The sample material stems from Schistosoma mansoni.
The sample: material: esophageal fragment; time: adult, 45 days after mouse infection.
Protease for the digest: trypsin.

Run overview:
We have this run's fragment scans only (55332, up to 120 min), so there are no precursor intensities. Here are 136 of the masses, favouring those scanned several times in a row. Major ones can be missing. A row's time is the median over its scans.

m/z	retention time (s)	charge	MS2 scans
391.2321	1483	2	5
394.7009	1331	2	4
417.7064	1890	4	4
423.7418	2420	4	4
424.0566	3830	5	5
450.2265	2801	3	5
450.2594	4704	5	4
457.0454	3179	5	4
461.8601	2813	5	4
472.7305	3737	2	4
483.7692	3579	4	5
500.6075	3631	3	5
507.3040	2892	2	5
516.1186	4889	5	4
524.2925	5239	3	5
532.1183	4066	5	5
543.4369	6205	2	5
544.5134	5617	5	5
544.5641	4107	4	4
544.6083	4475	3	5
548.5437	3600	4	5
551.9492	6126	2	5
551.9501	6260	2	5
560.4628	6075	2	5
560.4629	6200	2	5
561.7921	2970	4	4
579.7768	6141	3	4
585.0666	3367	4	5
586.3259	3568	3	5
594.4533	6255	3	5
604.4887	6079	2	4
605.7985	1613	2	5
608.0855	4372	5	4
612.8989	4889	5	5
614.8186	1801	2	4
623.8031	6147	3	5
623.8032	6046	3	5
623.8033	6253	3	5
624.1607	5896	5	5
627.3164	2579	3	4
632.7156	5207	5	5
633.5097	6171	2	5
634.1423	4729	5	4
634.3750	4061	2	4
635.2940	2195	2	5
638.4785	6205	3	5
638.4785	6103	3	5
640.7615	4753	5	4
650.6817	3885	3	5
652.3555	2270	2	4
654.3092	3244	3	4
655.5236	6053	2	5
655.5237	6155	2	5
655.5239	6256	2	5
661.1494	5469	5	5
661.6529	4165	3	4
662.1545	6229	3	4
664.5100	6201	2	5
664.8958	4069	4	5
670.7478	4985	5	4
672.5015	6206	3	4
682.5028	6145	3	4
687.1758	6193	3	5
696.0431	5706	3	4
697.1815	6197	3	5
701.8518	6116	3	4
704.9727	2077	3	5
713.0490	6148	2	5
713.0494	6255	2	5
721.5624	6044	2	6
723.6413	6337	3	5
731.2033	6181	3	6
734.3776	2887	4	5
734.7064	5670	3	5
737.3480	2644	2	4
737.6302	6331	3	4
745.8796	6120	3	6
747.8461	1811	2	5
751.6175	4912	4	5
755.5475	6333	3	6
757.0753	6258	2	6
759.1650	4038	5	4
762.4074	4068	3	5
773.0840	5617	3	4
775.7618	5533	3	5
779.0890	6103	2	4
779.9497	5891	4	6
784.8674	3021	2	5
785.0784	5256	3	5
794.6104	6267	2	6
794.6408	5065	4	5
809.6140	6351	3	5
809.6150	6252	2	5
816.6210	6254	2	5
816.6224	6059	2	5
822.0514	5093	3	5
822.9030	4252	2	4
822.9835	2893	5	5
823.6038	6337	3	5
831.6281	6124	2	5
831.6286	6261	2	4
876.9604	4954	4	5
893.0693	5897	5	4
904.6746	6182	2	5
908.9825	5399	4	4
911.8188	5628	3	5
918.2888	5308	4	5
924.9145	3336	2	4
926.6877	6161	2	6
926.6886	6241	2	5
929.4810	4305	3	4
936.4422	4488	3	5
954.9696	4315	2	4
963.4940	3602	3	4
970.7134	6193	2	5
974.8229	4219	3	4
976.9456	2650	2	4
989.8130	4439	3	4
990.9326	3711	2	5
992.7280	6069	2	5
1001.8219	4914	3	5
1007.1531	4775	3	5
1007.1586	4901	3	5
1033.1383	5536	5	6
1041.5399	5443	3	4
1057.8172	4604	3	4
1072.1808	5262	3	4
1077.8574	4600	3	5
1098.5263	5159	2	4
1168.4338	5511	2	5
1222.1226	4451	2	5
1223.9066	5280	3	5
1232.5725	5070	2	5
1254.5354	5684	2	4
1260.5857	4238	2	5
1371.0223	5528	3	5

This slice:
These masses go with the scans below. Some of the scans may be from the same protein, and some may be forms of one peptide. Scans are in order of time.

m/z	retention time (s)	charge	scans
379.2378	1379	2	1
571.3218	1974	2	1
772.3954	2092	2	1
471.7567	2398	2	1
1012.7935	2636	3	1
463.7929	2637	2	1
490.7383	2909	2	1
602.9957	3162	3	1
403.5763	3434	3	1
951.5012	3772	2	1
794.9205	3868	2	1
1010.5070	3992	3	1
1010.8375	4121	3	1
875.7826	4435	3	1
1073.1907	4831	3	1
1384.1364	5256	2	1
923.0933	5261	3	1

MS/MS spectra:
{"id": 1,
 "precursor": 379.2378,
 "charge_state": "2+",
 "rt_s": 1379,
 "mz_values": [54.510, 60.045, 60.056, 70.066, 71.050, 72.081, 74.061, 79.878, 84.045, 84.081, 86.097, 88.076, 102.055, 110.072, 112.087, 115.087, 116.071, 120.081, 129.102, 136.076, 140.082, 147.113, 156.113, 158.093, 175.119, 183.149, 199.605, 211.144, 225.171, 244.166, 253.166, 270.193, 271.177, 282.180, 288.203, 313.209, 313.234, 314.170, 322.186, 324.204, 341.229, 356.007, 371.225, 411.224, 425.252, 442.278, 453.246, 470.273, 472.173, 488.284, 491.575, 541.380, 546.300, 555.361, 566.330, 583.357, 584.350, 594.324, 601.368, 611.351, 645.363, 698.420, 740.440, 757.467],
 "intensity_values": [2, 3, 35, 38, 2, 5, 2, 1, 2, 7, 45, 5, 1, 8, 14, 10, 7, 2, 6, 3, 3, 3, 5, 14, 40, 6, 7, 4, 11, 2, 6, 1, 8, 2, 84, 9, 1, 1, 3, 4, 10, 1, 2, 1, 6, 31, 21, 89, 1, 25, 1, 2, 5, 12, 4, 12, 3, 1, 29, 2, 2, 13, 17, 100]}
Assignments: 175.119 is y1 +R; 288.203 is y2 +I; 470.273 is b5; 583.357 is b6 +I; 158.093 is y1-17; 270.193 is y2-18; 271.177 is y2-17; 282.180 is b3-17; 453.246 is b5-17; 566.330 is b6-17; 442.278 is a5; 555.361 is a6; 757.467 is precursor; 84.081 is immonium K-17; 86.097 is immonium L/I; 112.087 is immonium R-17
Peptide call: KLGGNIR
Probability correct: 40%
Other possibilities: nothing close
Source protein: Eukaryotic translation initiation factor 3 subunit B (A0A3Q0KGE3), if the peptide is right

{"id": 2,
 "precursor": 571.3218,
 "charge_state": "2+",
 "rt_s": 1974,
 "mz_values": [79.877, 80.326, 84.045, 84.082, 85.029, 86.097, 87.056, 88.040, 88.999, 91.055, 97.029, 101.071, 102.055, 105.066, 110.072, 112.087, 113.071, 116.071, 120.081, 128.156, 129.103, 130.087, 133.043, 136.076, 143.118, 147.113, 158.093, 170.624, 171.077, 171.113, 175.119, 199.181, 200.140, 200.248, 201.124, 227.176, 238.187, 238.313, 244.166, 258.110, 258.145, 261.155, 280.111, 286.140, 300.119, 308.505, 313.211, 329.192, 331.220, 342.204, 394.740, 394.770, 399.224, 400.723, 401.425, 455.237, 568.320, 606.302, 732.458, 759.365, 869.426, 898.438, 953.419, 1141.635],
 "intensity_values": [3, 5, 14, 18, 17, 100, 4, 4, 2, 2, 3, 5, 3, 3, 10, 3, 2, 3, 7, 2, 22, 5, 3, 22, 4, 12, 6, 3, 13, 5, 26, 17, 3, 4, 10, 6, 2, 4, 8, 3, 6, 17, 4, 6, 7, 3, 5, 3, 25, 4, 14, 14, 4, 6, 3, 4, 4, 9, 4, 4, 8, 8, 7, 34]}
Assignments: 175.119 is y1 +R; 331.220 is y2 +R; 400.723 is y7^2; 227.176 is b2 +IL; 342.204 is b3 +D; 399.224 is b4 +G; 158.093 is y1-17; 313.211 is y2-18; 898.438 is y8-17; 199.181 is a2; 1141.635 is precursor; 258.145 is int. GIS; 286.140 is int. LDG; 300.119 is int. SPD; 86.097 is immonium L/I; 88.040 is immonium D; 112.087 is immonium R-17
Peptide call: ILDGISPDRR
Probability correct: 95%
Other possibilities: nothing close
Source protein: LLGL domain-containing protein (A0A5K4F378)

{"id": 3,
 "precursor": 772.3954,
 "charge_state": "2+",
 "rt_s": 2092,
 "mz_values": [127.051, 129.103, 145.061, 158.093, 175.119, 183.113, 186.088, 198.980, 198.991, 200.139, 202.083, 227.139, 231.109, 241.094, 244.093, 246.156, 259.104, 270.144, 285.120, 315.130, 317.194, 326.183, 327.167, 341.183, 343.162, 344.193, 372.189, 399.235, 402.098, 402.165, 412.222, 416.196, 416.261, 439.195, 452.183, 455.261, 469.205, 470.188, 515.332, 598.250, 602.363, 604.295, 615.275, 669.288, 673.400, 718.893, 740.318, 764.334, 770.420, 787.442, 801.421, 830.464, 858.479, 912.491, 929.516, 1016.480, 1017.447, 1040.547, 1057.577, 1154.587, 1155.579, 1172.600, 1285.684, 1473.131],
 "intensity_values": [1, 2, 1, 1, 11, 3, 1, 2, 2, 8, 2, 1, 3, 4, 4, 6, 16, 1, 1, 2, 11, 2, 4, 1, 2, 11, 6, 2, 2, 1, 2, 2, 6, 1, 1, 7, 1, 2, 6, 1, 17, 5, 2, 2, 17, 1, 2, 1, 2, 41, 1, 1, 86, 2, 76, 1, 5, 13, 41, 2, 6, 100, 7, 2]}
Assignments: 175.119 is y1 +R; 246.156 is y2 +A; 317.194 is y3 +A; 416.261 is y4 +V; 515.332 is y5 +V; 602.363 is y6 +S; 673.400 is y7 +A; 787.442 is y8 +N; 858.479 is y9 +A; 929.516 is y10 +A; 1057.577 is y11 +Q; 1172.600 is y12 +D; 1285.684 is y13 +I; 145.061 is b2 +GS; 259.104 is b3 +N; 372.189 is b4 +I; 615.275 is b6 +DQ; 158.093 is y1-17; 399.235 is y4-17; 770.420 is y8-17; 912.491 is y10-17; 1040.547 is y11-17; 1154.587 is y12-18; 1155.579 is y12-17; 127.051 is b2-18; 241.094 is b3-18; 469.205 is b5-18; 470.188 is b5-17; 598.250 is b6-17; 669.288 is b7-17; 740.318 is b8-17; 231.109 is a3; 344.193 is a4; 186.088 is int. AN; 202.083 is int. SN; 244.093 is int. DQ; 315.130 is int. DQA; 343.162 is int. NID
Peptide call: GSNIDQAANASVVAAR
Probability correct: 99%
Other possibilities: nothing close
Source protein: LLGL domain-containing protein (A0A5K4F378)

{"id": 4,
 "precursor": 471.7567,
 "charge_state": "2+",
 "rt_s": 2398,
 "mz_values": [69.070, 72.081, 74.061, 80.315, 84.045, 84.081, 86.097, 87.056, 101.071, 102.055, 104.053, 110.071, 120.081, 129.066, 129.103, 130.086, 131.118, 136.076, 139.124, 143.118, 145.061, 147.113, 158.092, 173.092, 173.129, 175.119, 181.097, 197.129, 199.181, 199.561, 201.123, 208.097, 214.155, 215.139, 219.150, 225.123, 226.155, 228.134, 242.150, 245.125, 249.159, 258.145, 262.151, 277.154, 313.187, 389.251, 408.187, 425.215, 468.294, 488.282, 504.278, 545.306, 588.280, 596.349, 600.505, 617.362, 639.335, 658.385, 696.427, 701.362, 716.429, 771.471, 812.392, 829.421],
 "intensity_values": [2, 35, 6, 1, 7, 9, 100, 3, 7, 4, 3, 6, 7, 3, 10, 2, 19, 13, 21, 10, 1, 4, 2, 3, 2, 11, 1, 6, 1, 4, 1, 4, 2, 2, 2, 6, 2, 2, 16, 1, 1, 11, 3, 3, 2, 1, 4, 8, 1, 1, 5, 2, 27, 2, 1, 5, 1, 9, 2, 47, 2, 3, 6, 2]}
Assignments: 175.119 is y1 +R; 262.151 is y2 +S; 425.215 is y3 +Y; 588.280 is y4 +Y; 701.362 is y5 +L; 829.421 is y6 +Q; 242.150 is b2 +LQ; 158.092 is y1-17; 245.125 is y2-17; 408.187 is y3-17; 812.392 is y6-17; 225.123 is b2-17; 214.155 is a2; 249.159 is int. LY-28; 277.154 is int. LY; 84.045 is immonium Q-17; 86.097 is immonium L/I; 101.071 is immonium Q; 136.076 is immonium Y
Peptide call: LQLYYSR
Probability correct: 99%
Other possibilities: nothing close
Source protein: LLGL domain-containing protein (A0A5K4F378)

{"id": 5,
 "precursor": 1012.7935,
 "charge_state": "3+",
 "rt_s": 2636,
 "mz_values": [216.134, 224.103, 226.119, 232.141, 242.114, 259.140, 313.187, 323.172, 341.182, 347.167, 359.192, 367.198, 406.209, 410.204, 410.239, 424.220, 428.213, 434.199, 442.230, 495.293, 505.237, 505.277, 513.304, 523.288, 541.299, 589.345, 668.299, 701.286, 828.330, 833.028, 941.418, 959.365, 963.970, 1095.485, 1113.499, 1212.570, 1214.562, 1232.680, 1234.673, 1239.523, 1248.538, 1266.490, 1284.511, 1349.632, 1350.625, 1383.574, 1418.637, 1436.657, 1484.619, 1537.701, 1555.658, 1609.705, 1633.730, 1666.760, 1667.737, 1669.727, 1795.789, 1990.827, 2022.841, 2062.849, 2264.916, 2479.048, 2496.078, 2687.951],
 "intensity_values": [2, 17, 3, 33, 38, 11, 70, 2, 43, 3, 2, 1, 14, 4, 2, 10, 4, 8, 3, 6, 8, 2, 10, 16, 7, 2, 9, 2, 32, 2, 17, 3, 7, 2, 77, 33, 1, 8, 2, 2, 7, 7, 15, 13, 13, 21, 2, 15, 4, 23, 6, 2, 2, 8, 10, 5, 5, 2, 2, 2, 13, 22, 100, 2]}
Assignments: 232.141 is y2 +GR; 347.167 is y3 +D; 434.199 is y4 +S; 505.237 is y5 +A; 668.299 is y6 +Y; 828.330 is y7 +C[Carbamidomethyl]; 941.418 is y8 +L; 1113.499 is y10 +TA; 1212.570 is y11 +V; 1349.632 is y12 +H; 1436.657 is y13 +S; 1537.701 is y14 +T; 1666.760 is y15 +E; 1795.789 is y16 +E; 2496.078 is y23; 1248.538 is y23^2; 1418.637 is y27^2; 442.230 is b5; 541.299 is b6 +V; 1095.485 is y10-18; 2479.048 is y23-17; 1239.523 is y23-18^2; 367.198 is b4-18; 424.220 is b5-18; 523.288 is b6-18; 1669.727 is b17-18; 513.304 is a6; 224.103 is int. PSG-18; 242.114 is int. PSG; 341.182 is int. PSGV; 1350.625 is y12+i
Peptide call: SLPSGVPSSSNNNEETSHVTALC[Carbamidomethyl]YASDGR
Probability correct: 99%
Other possibilities: nothing close
Source protein: LLGL domain-containing protein (A0A5K4F378)

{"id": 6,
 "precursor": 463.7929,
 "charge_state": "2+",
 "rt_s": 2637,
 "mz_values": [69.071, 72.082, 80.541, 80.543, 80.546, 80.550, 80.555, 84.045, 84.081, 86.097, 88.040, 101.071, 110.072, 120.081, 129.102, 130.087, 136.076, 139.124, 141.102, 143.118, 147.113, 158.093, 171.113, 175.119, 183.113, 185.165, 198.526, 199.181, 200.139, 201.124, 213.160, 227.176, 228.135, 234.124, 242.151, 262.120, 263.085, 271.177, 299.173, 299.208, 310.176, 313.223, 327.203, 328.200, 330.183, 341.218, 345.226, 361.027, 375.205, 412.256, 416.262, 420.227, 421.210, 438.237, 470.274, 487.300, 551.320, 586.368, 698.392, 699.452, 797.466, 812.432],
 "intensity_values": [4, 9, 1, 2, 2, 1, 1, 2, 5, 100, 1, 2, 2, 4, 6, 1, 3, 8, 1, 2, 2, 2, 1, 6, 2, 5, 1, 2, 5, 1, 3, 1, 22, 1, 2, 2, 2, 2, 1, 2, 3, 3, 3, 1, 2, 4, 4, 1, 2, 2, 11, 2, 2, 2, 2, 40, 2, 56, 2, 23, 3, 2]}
Assignments: 175.119 is y1 +R; 345.226 is y3 +GL; 416.262 is y4 +A; 487.300 is y5 +A; 586.368 is y6 +V; 699.452 is y7 +I; 228.135 is b3 +GGI; 341.218 is b4 +I; 158.093 is y1-17; 271.177 is y2-17; 328.200 is y3-17; 470.274 is y5-17; 200.139 is a3; 313.223 is a4; 143.118 is int. GI-28; 171.113 is int. GI; 185.165 is int. IV-28; 199.181 is int. II-28; 213.160 is int. IV; 227.176 is int. II; 242.151 is int. VAA; 299.173 is int. VAAG; 72.082 is immonium V; 86.097 is immonium L/I
Peptide call: GGIIVAAGLR
Probability correct: 99%
Other possibilities: nothing close
Source protein: Eukaryotic translation initiation factor 3 subunit B (A0A3Q0KGE3)

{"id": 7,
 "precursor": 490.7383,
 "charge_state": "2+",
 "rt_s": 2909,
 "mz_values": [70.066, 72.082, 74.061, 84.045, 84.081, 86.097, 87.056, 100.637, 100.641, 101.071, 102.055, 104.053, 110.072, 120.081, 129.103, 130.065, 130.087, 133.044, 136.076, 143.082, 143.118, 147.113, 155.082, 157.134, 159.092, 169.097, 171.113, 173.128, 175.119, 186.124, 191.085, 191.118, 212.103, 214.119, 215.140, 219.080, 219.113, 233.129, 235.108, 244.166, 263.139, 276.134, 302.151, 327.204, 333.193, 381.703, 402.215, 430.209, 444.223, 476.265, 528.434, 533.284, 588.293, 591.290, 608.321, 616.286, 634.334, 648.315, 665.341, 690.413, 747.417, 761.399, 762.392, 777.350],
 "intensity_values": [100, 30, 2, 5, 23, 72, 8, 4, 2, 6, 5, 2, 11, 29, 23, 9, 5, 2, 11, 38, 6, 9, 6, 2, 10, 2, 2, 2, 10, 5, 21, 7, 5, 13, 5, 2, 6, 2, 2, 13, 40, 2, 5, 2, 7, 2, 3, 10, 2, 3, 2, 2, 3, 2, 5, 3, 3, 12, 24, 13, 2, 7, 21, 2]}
Assignments: 147.113 is y1 +K; 333.193 is y2 +W; 608.321 is y4 +FQ; 665.341 is y5 +G; 762.392 is y6 +P; 381.703 is y6^2; 219.080 is b2 +SM; 129.103 is y1-18; 130.087 is y1-17; 444.223 is y3-17; 591.290 is y4-17; 648.315 is y5-17; 191.085 is a2; 302.151 is int. PGF; 430.209 is int. PGFQ; 616.286 is int. PGFQW; 70.066 is immonium P; 84.045 is immonium Q-17; 84.081 is immonium K-17; 101.071 is immonium Q; 104.053 is immonium M; 120.081 is immonium F; 159.092 is immonium W
Peptide call: SMPGFQWK
Probability correct: 99%
Other possibilities: nothing close
Source protein: LLGL domain-containing protein (A0A5K4F378)

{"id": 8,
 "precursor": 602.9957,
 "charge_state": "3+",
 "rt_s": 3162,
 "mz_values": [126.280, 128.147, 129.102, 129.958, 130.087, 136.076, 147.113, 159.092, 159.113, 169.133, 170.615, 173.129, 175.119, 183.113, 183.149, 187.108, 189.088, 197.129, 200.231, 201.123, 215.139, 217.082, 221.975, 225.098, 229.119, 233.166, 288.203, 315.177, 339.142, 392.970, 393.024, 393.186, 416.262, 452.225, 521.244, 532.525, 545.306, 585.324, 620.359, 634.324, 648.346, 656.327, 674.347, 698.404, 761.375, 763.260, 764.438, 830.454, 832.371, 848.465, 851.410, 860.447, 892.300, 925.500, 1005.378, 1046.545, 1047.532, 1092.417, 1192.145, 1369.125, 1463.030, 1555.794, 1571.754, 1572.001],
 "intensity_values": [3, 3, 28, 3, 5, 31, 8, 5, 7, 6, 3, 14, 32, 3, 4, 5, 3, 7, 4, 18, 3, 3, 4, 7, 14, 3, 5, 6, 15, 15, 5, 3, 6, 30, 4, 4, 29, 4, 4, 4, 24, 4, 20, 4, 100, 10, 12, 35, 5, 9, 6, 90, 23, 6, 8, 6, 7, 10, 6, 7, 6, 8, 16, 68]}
Assignments: 175.119 is y1 +R; 288.203 is y2 +I; 416.262 is y3 +Q; 545.306 is y4 +E; 674.347 is y5 +E; 761.375 is y6 +S; 860.447 is y7 +V; 1046.545 is y9 +SV; 225.098 is b2 +SH; 339.142 is b3 +N; 452.225 is b4 +L; 648.346 is b6 +PV; 848.465 is b8 +LS; 830.454 is b8-18; 159.113 is int. SV-28; 169.133 is int. PV-28; 173.129 is int. LS-28; 183.113 is int. LS-18; 187.108 is int. SV; 189.088 is int. SE-28; 197.129 is int. PV; 201.123 is int. LS; 217.082 is int. SE
Peptide call: SHNLPVLSVVSEEQIR
Probability correct: 99%
Other possibilities: nothing close
Source protein: LLGL domain-containing protein (A0A5K4F378)

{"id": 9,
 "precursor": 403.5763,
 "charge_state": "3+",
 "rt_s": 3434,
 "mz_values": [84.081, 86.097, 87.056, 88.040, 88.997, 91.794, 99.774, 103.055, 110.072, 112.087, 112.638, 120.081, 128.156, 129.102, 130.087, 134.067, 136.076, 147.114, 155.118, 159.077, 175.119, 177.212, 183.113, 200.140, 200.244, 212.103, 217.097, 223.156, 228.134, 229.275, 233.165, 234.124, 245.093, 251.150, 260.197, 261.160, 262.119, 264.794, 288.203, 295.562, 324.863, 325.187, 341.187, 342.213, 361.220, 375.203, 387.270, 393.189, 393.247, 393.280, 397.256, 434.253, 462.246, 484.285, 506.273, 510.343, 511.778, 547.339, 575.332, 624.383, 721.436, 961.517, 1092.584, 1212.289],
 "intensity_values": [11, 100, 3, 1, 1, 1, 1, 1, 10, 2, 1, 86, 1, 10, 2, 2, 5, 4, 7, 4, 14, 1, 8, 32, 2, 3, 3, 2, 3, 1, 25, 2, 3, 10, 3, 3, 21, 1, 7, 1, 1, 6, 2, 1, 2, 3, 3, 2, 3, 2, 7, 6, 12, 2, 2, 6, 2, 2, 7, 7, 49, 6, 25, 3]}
Assignments: 147.114 is y1 +K; 260.197 is y2 +L; 397.256 is y3 +H; 510.343 is y4 +L; 624.383 is y5 +N; 721.436 is y6 +P; 361.220 is y6^2; 261.160 is b2 +LF; 375.203 is b3 +N; 129.102 is y1-18; 130.087 is y1-17; 233.165 is a2; 200.140 is int. NL-28; 212.103 is int. PN; 223.156 is int. LH-28; 228.134 is int. NL; 234.124 is int. FN-28; 251.150 is int. LH; 262.119 is int. FN; 325.187 is int. NLP; 462.246 is int. PNLH; 575.332 is int. PNLHL; 84.081 is immonium K-17; 86.097 is immonium L/I; 87.056 is immonium N; 110.072 is immonium H; 120.081 is immonium F
Peptide call: LFNLPNLHLK
Probability correct: 99%
Other possibilities: nothing close
Source protein: LLGL domain-containing protein (A0A5K4F378)

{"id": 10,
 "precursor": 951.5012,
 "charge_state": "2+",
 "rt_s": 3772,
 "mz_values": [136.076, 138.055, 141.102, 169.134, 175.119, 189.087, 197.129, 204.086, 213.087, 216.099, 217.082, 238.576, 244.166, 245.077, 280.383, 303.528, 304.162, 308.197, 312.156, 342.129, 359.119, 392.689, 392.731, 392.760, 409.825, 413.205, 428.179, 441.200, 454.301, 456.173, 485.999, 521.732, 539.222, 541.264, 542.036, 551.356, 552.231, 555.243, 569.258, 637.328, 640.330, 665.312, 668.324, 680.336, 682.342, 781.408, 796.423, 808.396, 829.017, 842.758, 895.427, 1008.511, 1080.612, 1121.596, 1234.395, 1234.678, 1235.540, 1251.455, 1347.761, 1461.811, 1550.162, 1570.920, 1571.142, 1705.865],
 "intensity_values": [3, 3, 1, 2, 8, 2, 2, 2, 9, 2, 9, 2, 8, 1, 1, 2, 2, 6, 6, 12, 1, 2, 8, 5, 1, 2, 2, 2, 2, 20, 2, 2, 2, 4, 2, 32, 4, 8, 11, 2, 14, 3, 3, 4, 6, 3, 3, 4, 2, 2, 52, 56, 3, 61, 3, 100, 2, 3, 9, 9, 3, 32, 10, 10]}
Assignments: 175.119 is y1 +R; 304.162 is y2 +E; 680.336 is y5 +YNV; 808.396 is y6 +Q; 895.427 is y7 +S; 1008.511 is y8 +I; 1121.596 is y9 +L; 1234.678 is y10 +L; 1347.761 is y11 +I; 1461.811 is y12 +N; 1705.865 is y14 +DE; 197.129 is b2 +VP; 312.156 is b3 +D; 441.200 is b4 +E; 555.243 is b5 +N; 668.324 is b6 +I; 781.408 is b7 +L; 169.134 is a2; 413.205 is a4; 640.330 is a6; 213.087 is int. PD; 216.099 is int. SQ; 217.082 is int. DE-28; 245.077 is int. DE; 342.129 is int. PDE; 359.119 is int. DEN; 454.301 is int. NILL; 456.173 is int. PDEN; 569.258 is int. PDENI; 682.342 is int. PDENIL; 136.076 is immonium Y
Peptide call: VPDENILLISQYNVER
Probability correct: 99%
Other possibilities: nothing close
Source protein: LLGL domain-containing protein (A0A5K4F378)

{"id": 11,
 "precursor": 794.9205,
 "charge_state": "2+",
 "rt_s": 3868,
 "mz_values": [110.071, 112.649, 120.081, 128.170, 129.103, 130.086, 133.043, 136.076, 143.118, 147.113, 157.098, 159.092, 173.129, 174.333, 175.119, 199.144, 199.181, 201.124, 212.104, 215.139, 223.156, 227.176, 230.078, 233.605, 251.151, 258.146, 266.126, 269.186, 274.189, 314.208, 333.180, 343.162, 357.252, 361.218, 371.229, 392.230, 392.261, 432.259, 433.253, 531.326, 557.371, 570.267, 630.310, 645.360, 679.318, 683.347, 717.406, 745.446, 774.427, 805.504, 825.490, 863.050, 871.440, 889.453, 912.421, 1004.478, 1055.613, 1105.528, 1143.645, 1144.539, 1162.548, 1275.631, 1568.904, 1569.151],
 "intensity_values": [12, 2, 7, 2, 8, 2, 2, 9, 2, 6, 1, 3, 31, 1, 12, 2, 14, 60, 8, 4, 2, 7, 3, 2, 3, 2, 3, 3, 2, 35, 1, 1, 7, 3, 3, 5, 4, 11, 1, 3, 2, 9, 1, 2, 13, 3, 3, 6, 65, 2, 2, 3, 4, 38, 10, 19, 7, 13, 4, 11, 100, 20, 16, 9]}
Assignments: 175.119 is y1 +R; 274.189 is y2 +V; 361.218 is y3 +S; 432.259 is y4 +A; 531.326 is y5 +V; 717.406 is y6 +W; 774.427 is y7 +G; 889.453 is y8 +N[Deamidated]; 1004.478 is y9 +D; 1105.528 is y10 +T; 1162.548 is y11 +G; 1275.631 is y12 +I; 201.124 is b2 +SI; 314.208 is b3 +L; 871.440 is y8-18; 1144.539 is y11-18; 173.129 is a2; 199.181 is int. IL-28; 227.176 is int. IL; 258.146 is int. VAS; 159.092 is immonium W
Peptide call: SILIGTDN[Deamidated]GWVASVR
Probability correct: 99%
Other possibilities: nothing close
Source protein: LLGL domain-containing protein (A0A5K4F378)

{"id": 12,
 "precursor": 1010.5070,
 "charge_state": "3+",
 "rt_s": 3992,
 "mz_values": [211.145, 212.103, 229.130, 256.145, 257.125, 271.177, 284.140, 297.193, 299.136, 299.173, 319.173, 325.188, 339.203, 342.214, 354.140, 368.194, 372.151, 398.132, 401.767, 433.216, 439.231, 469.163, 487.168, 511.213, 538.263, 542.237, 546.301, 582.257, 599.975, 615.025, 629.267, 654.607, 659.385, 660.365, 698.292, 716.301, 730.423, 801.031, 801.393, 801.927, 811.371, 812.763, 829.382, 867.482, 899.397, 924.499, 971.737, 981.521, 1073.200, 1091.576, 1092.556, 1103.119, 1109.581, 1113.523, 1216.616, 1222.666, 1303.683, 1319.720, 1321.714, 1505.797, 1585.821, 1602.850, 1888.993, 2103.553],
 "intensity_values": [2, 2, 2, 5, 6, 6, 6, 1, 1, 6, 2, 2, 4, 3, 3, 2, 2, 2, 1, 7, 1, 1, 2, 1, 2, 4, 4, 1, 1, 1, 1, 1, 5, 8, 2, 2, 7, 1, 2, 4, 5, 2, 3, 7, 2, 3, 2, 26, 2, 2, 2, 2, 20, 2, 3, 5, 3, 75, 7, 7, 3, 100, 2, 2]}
Assignments: 319.173 is y3 +GSR; 433.216 is y4 +N; 546.301 is y5 +I; 659.385 is y6 +L; 730.423 is y7 +A; 867.482 is y8 +H; 924.499 is y9 +G; 981.521 is y10 +G; 1109.581 is y11 +Q; 1222.666 is y12 +I; 1319.720 is y13 +P; 660.365 is y13^2; 1505.797 is y14 +W; 1602.850 is y15 +P; 801.927 is y15^2; 299.173 is b4; 1091.576 is y11-18; 1092.556 is y11-17; 1585.821 is y15-17; 582.257 is b7-17; 271.177 is a4; 211.145 is int. LP; 212.103 is int. NP; 256.145 is int. PW-28; 284.140 is int. PW; 299.136 is int. NPS; 339.203 is int. PIQ; 542.237 is int. PSGGGW
Peptide call: GGAIADNPSGGGWSSLPWPIQGGHALINGSR
Probability correct: 90%
Other possibilities: nothing close
Source protein: LLGL domain-containing protein (A0A5K4F378)

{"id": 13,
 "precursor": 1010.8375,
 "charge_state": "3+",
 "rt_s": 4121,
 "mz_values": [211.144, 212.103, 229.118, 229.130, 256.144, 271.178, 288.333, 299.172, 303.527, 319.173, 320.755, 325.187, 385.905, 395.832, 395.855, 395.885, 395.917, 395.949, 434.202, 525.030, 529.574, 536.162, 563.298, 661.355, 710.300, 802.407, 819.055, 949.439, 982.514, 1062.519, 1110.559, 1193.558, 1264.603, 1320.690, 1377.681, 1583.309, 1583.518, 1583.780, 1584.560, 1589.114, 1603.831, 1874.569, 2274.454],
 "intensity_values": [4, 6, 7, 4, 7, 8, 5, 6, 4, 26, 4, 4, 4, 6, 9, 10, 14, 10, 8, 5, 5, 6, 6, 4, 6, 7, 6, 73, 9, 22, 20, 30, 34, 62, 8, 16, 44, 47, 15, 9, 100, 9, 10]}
Against scan 12, the neutral mass is about 0.99 Da heavier. Shared peaks include that scan's b4 and y3. Shifted by that mass: scan 12's y4 to 434.202, y10 to 982.514, y11 to 1110.559, y13 to 1320.690, y15 to 1603.831.
Assignments: 319.173 is y3 +GSR; 434.202 is y4 +N[Deamidated]; 982.514 is y10; 1110.559 is y11 +Q; 1320.690 is y13 +PI; 1603.831 is y15 +PW; 802.407 is y15^2; 299.172 is b4; 1264.603 is y25-18^2; 271.178 is a4
Peptide call: GGAIADNPSGGGWSSLPWPIQGGHALIN[Deamidated]GSR
Probability correct: 60%
Other possibilities: nothing close
Source protein: LLGL domain-containing protein (A0A5K4F378), if the peptide is right

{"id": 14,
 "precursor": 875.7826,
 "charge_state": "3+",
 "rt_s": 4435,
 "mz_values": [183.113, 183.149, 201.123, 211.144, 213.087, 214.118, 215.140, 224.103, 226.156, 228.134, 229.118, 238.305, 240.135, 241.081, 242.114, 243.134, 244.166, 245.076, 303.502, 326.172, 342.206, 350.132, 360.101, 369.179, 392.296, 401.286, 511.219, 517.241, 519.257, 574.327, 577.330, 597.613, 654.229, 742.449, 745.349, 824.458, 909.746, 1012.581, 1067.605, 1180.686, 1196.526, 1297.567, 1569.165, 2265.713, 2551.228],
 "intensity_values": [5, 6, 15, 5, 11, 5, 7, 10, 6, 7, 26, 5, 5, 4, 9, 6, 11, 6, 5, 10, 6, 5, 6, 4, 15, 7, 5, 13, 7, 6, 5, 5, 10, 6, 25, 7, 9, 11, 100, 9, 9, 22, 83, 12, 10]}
Assignments: 244.166 is y2 +PK; 742.449 is y6; 1067.605 is y9 +PDI; 1180.686 is y10 +I; 242.114 is b2 +[Carbamidomethyl]-PS; 517.241 is b5 +FAG; 745.349 is b7 +LD; 226.156 is y2-18; 224.103 is b2-18; 214.118 is a2; 326.172 is int. IPD; 360.101 is int. DDE
Peptide call: [Carbamidomethyl]-PSFAGLDVDDEEIIPDILEQKPK
Probability correct: 40%
Other possibilities: nothing close
Source protein: Eukaryotic translation initiation factor 3 subunit B (A0A3Q0KGE3), if the peptide is right

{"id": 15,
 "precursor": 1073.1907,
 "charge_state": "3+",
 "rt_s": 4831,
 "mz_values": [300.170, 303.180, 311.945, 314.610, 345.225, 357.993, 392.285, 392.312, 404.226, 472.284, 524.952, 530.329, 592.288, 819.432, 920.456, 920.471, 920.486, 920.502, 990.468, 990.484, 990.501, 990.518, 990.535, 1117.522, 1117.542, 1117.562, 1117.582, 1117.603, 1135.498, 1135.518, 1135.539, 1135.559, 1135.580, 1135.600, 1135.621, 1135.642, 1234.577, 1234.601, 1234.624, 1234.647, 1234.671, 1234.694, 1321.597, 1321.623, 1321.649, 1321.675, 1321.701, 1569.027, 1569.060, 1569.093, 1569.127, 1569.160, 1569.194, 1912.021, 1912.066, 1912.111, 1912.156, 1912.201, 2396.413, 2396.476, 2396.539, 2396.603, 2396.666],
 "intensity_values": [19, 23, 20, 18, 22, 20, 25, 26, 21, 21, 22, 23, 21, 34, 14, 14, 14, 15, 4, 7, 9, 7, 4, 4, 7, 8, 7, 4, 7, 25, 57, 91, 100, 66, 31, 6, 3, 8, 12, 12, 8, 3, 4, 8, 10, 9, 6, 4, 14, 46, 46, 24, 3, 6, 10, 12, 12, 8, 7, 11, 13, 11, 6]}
Assignments: 303.180 is y2 +QR; 404.226 is y3 +T; 819.432 is y7; 920.486 is y8 +T; 1135.580 is y10 +SQ; 1234.647 is y11 +V; 1321.675 is y12 +S; 1117.562 is y10-18
Peptide call: LVTLTDSDDMYLWELTSVSQTSSQLTQR
Probability correct: 90%
Other possibilities: nothing close
Source protein: LLGL domain-containing protein (A0A5K4F378)

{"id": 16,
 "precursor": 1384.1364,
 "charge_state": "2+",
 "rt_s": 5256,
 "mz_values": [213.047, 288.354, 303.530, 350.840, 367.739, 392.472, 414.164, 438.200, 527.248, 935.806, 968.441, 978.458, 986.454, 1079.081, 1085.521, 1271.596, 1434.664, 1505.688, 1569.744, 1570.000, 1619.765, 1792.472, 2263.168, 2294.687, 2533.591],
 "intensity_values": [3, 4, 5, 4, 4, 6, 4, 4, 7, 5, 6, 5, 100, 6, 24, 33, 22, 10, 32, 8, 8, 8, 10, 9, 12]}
Assignments: 986.454 is y9; 1085.521 is y10 +V; 1271.596 is y11 +W; 1434.664 is y12 +Y; 1505.688 is y13 +A; 968.441 is y9-18; 414.164 is int. PSDN; 527.248 is int. PSDNI
Peptide call: DFSWSPSDNILAYWVPESDNTPAR
Probability correct: 60%
Other possibilities: nothing close
Source protein: Eukaryotic translation initiation factor 3 subunit B (A0A3Q0KGE3), if the peptide is right

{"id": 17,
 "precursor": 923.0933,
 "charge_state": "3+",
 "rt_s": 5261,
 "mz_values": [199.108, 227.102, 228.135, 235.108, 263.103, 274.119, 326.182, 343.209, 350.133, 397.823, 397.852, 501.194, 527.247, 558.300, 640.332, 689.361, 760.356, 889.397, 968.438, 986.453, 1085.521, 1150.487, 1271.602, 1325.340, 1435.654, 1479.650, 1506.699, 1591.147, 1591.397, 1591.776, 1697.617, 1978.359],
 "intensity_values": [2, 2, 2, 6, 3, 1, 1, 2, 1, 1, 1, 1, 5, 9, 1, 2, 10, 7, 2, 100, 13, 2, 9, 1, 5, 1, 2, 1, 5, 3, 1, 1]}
Assignments: 343.209 is y3 +PAR; 558.300 is y5 +NT; 760.356 is y7 +SD; 889.397 is y8 +E; 986.453 is y9 +P; 1085.521 is y10 +V; 1271.602 is y11 +W; 263.103 is b2 +DF; 350.133 is b3 +S; 326.182 is y3-17; 968.438 is y9-18; 1479.650 is b13-17; 235.108 is a2; 199.108 is int. TP; 227.102 is int. PE; 228.135 is int. NI; 274.119 is int. SW; 527.247 is int. PSDNI; 640.332 is int. PSDNIL
Peptide call: DFSWSPSDNILAYWVPESDNTPAR
Probability correct: 90%
Other possibilities: nothing close
Source protein: Eukaryotic translation initiation factor 3 subunit B (A0A3Q0KGE3)

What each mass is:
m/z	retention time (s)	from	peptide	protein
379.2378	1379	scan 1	KLGGNIR (only a guess)	Eukaryotic translation initiation factor 3 subunit B (A0A3Q0KGE3), if the peptide is right
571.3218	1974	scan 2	ILDGISPDRR	LLGL domain-containing protein (A0A5K4F378)
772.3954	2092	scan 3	GSNIDQAANASVVAAR	LLGL domain-containing protein (A0A5K4F378)
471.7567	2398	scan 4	LQLYYSR	LLGL domain-containing protein (A0A5K4F378)
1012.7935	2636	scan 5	SLPSGVPSSSNNNEETSHVTALC[Carbamidomethyl]YASDGR	LLGL domain-containing protein (A0A5K4F378)
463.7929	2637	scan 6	GGIIVAAGLR	Eukaryotic translation initiation factor 3 subunit B (A0A3Q0KGE3)
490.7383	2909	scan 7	SMPGFQWK	LLGL domain-containing protein (A0A5K4F378)
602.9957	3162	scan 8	SHNLPVLSVVSEEQIR	LLGL domain-containing protein (A0A5K4F378)
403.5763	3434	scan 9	LFNLPNLHLK	LLGL domain-containing protein (A0A5K4F378)
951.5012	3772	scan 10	VPDENILLISQYNVER	LLGL domain-containing protein (A0A5K4F378)
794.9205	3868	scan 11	SILIGTDN[Deamidated]GWVASVR	LLGL domain-containing protein (A0A5K4F378)
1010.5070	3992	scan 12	GGAIADNPSGGGWSSLPWPIQGGHALINGSR	LLGL domain-containing protein (A0A5K4F378)
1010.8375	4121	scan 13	GGAIADNPSGGGWSSLPWPIQGGHALIN[Deamidated]GSR (uncertain)	LLGL domain-containing protein (A0A5K4F378), if the peptide is right
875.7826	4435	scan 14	[Carbamidomethyl]-PSFAGLDVDDEEIIPDILEQKPK (only a guess)	Eukaryotic translation initiation factor 3 subunit B (A0A3Q0KGE3), if the peptide is right
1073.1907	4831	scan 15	LVTLTDSDDMYLWELTSVSQTSSQLTQR	LLGL domain-containing protein (A0A5K4F378)
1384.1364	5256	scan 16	DFSWSPSDNILAYWVPESDNTPAR (uncertain)	Eukaryotic translation initiation factor 3 subunit B (A0A3Q0KGE3), if the peptide is right
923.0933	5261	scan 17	DFSWSPSDNILAYWVPESDNTPAR	Eukaryotic translation initiation factor 3 subunit B (A0A3Q0KGE3)

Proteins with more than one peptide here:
- Scans 2, 3, 4, 5, 7, 8, 9, 10, 11, 12 and 15: 11 peptides of LLGL domain-containing protein (A0A5K4F378). These scans cover residues 100-127, 139-182, 210-219, 383-398, 524-554, 683-690, 898-913, 984-990 and 1029-1054 of its 1303 residues. Scan 13 may belong here too.
- Scans 6 and 17: 2 peptides of Eukaryotic translation initiation factor 3 subunit B (A0A3Q0KGE3). These scans cover residues 315-338 and 478-487 of its 671 residues. Scans 1, 14 and 16 may belong here too.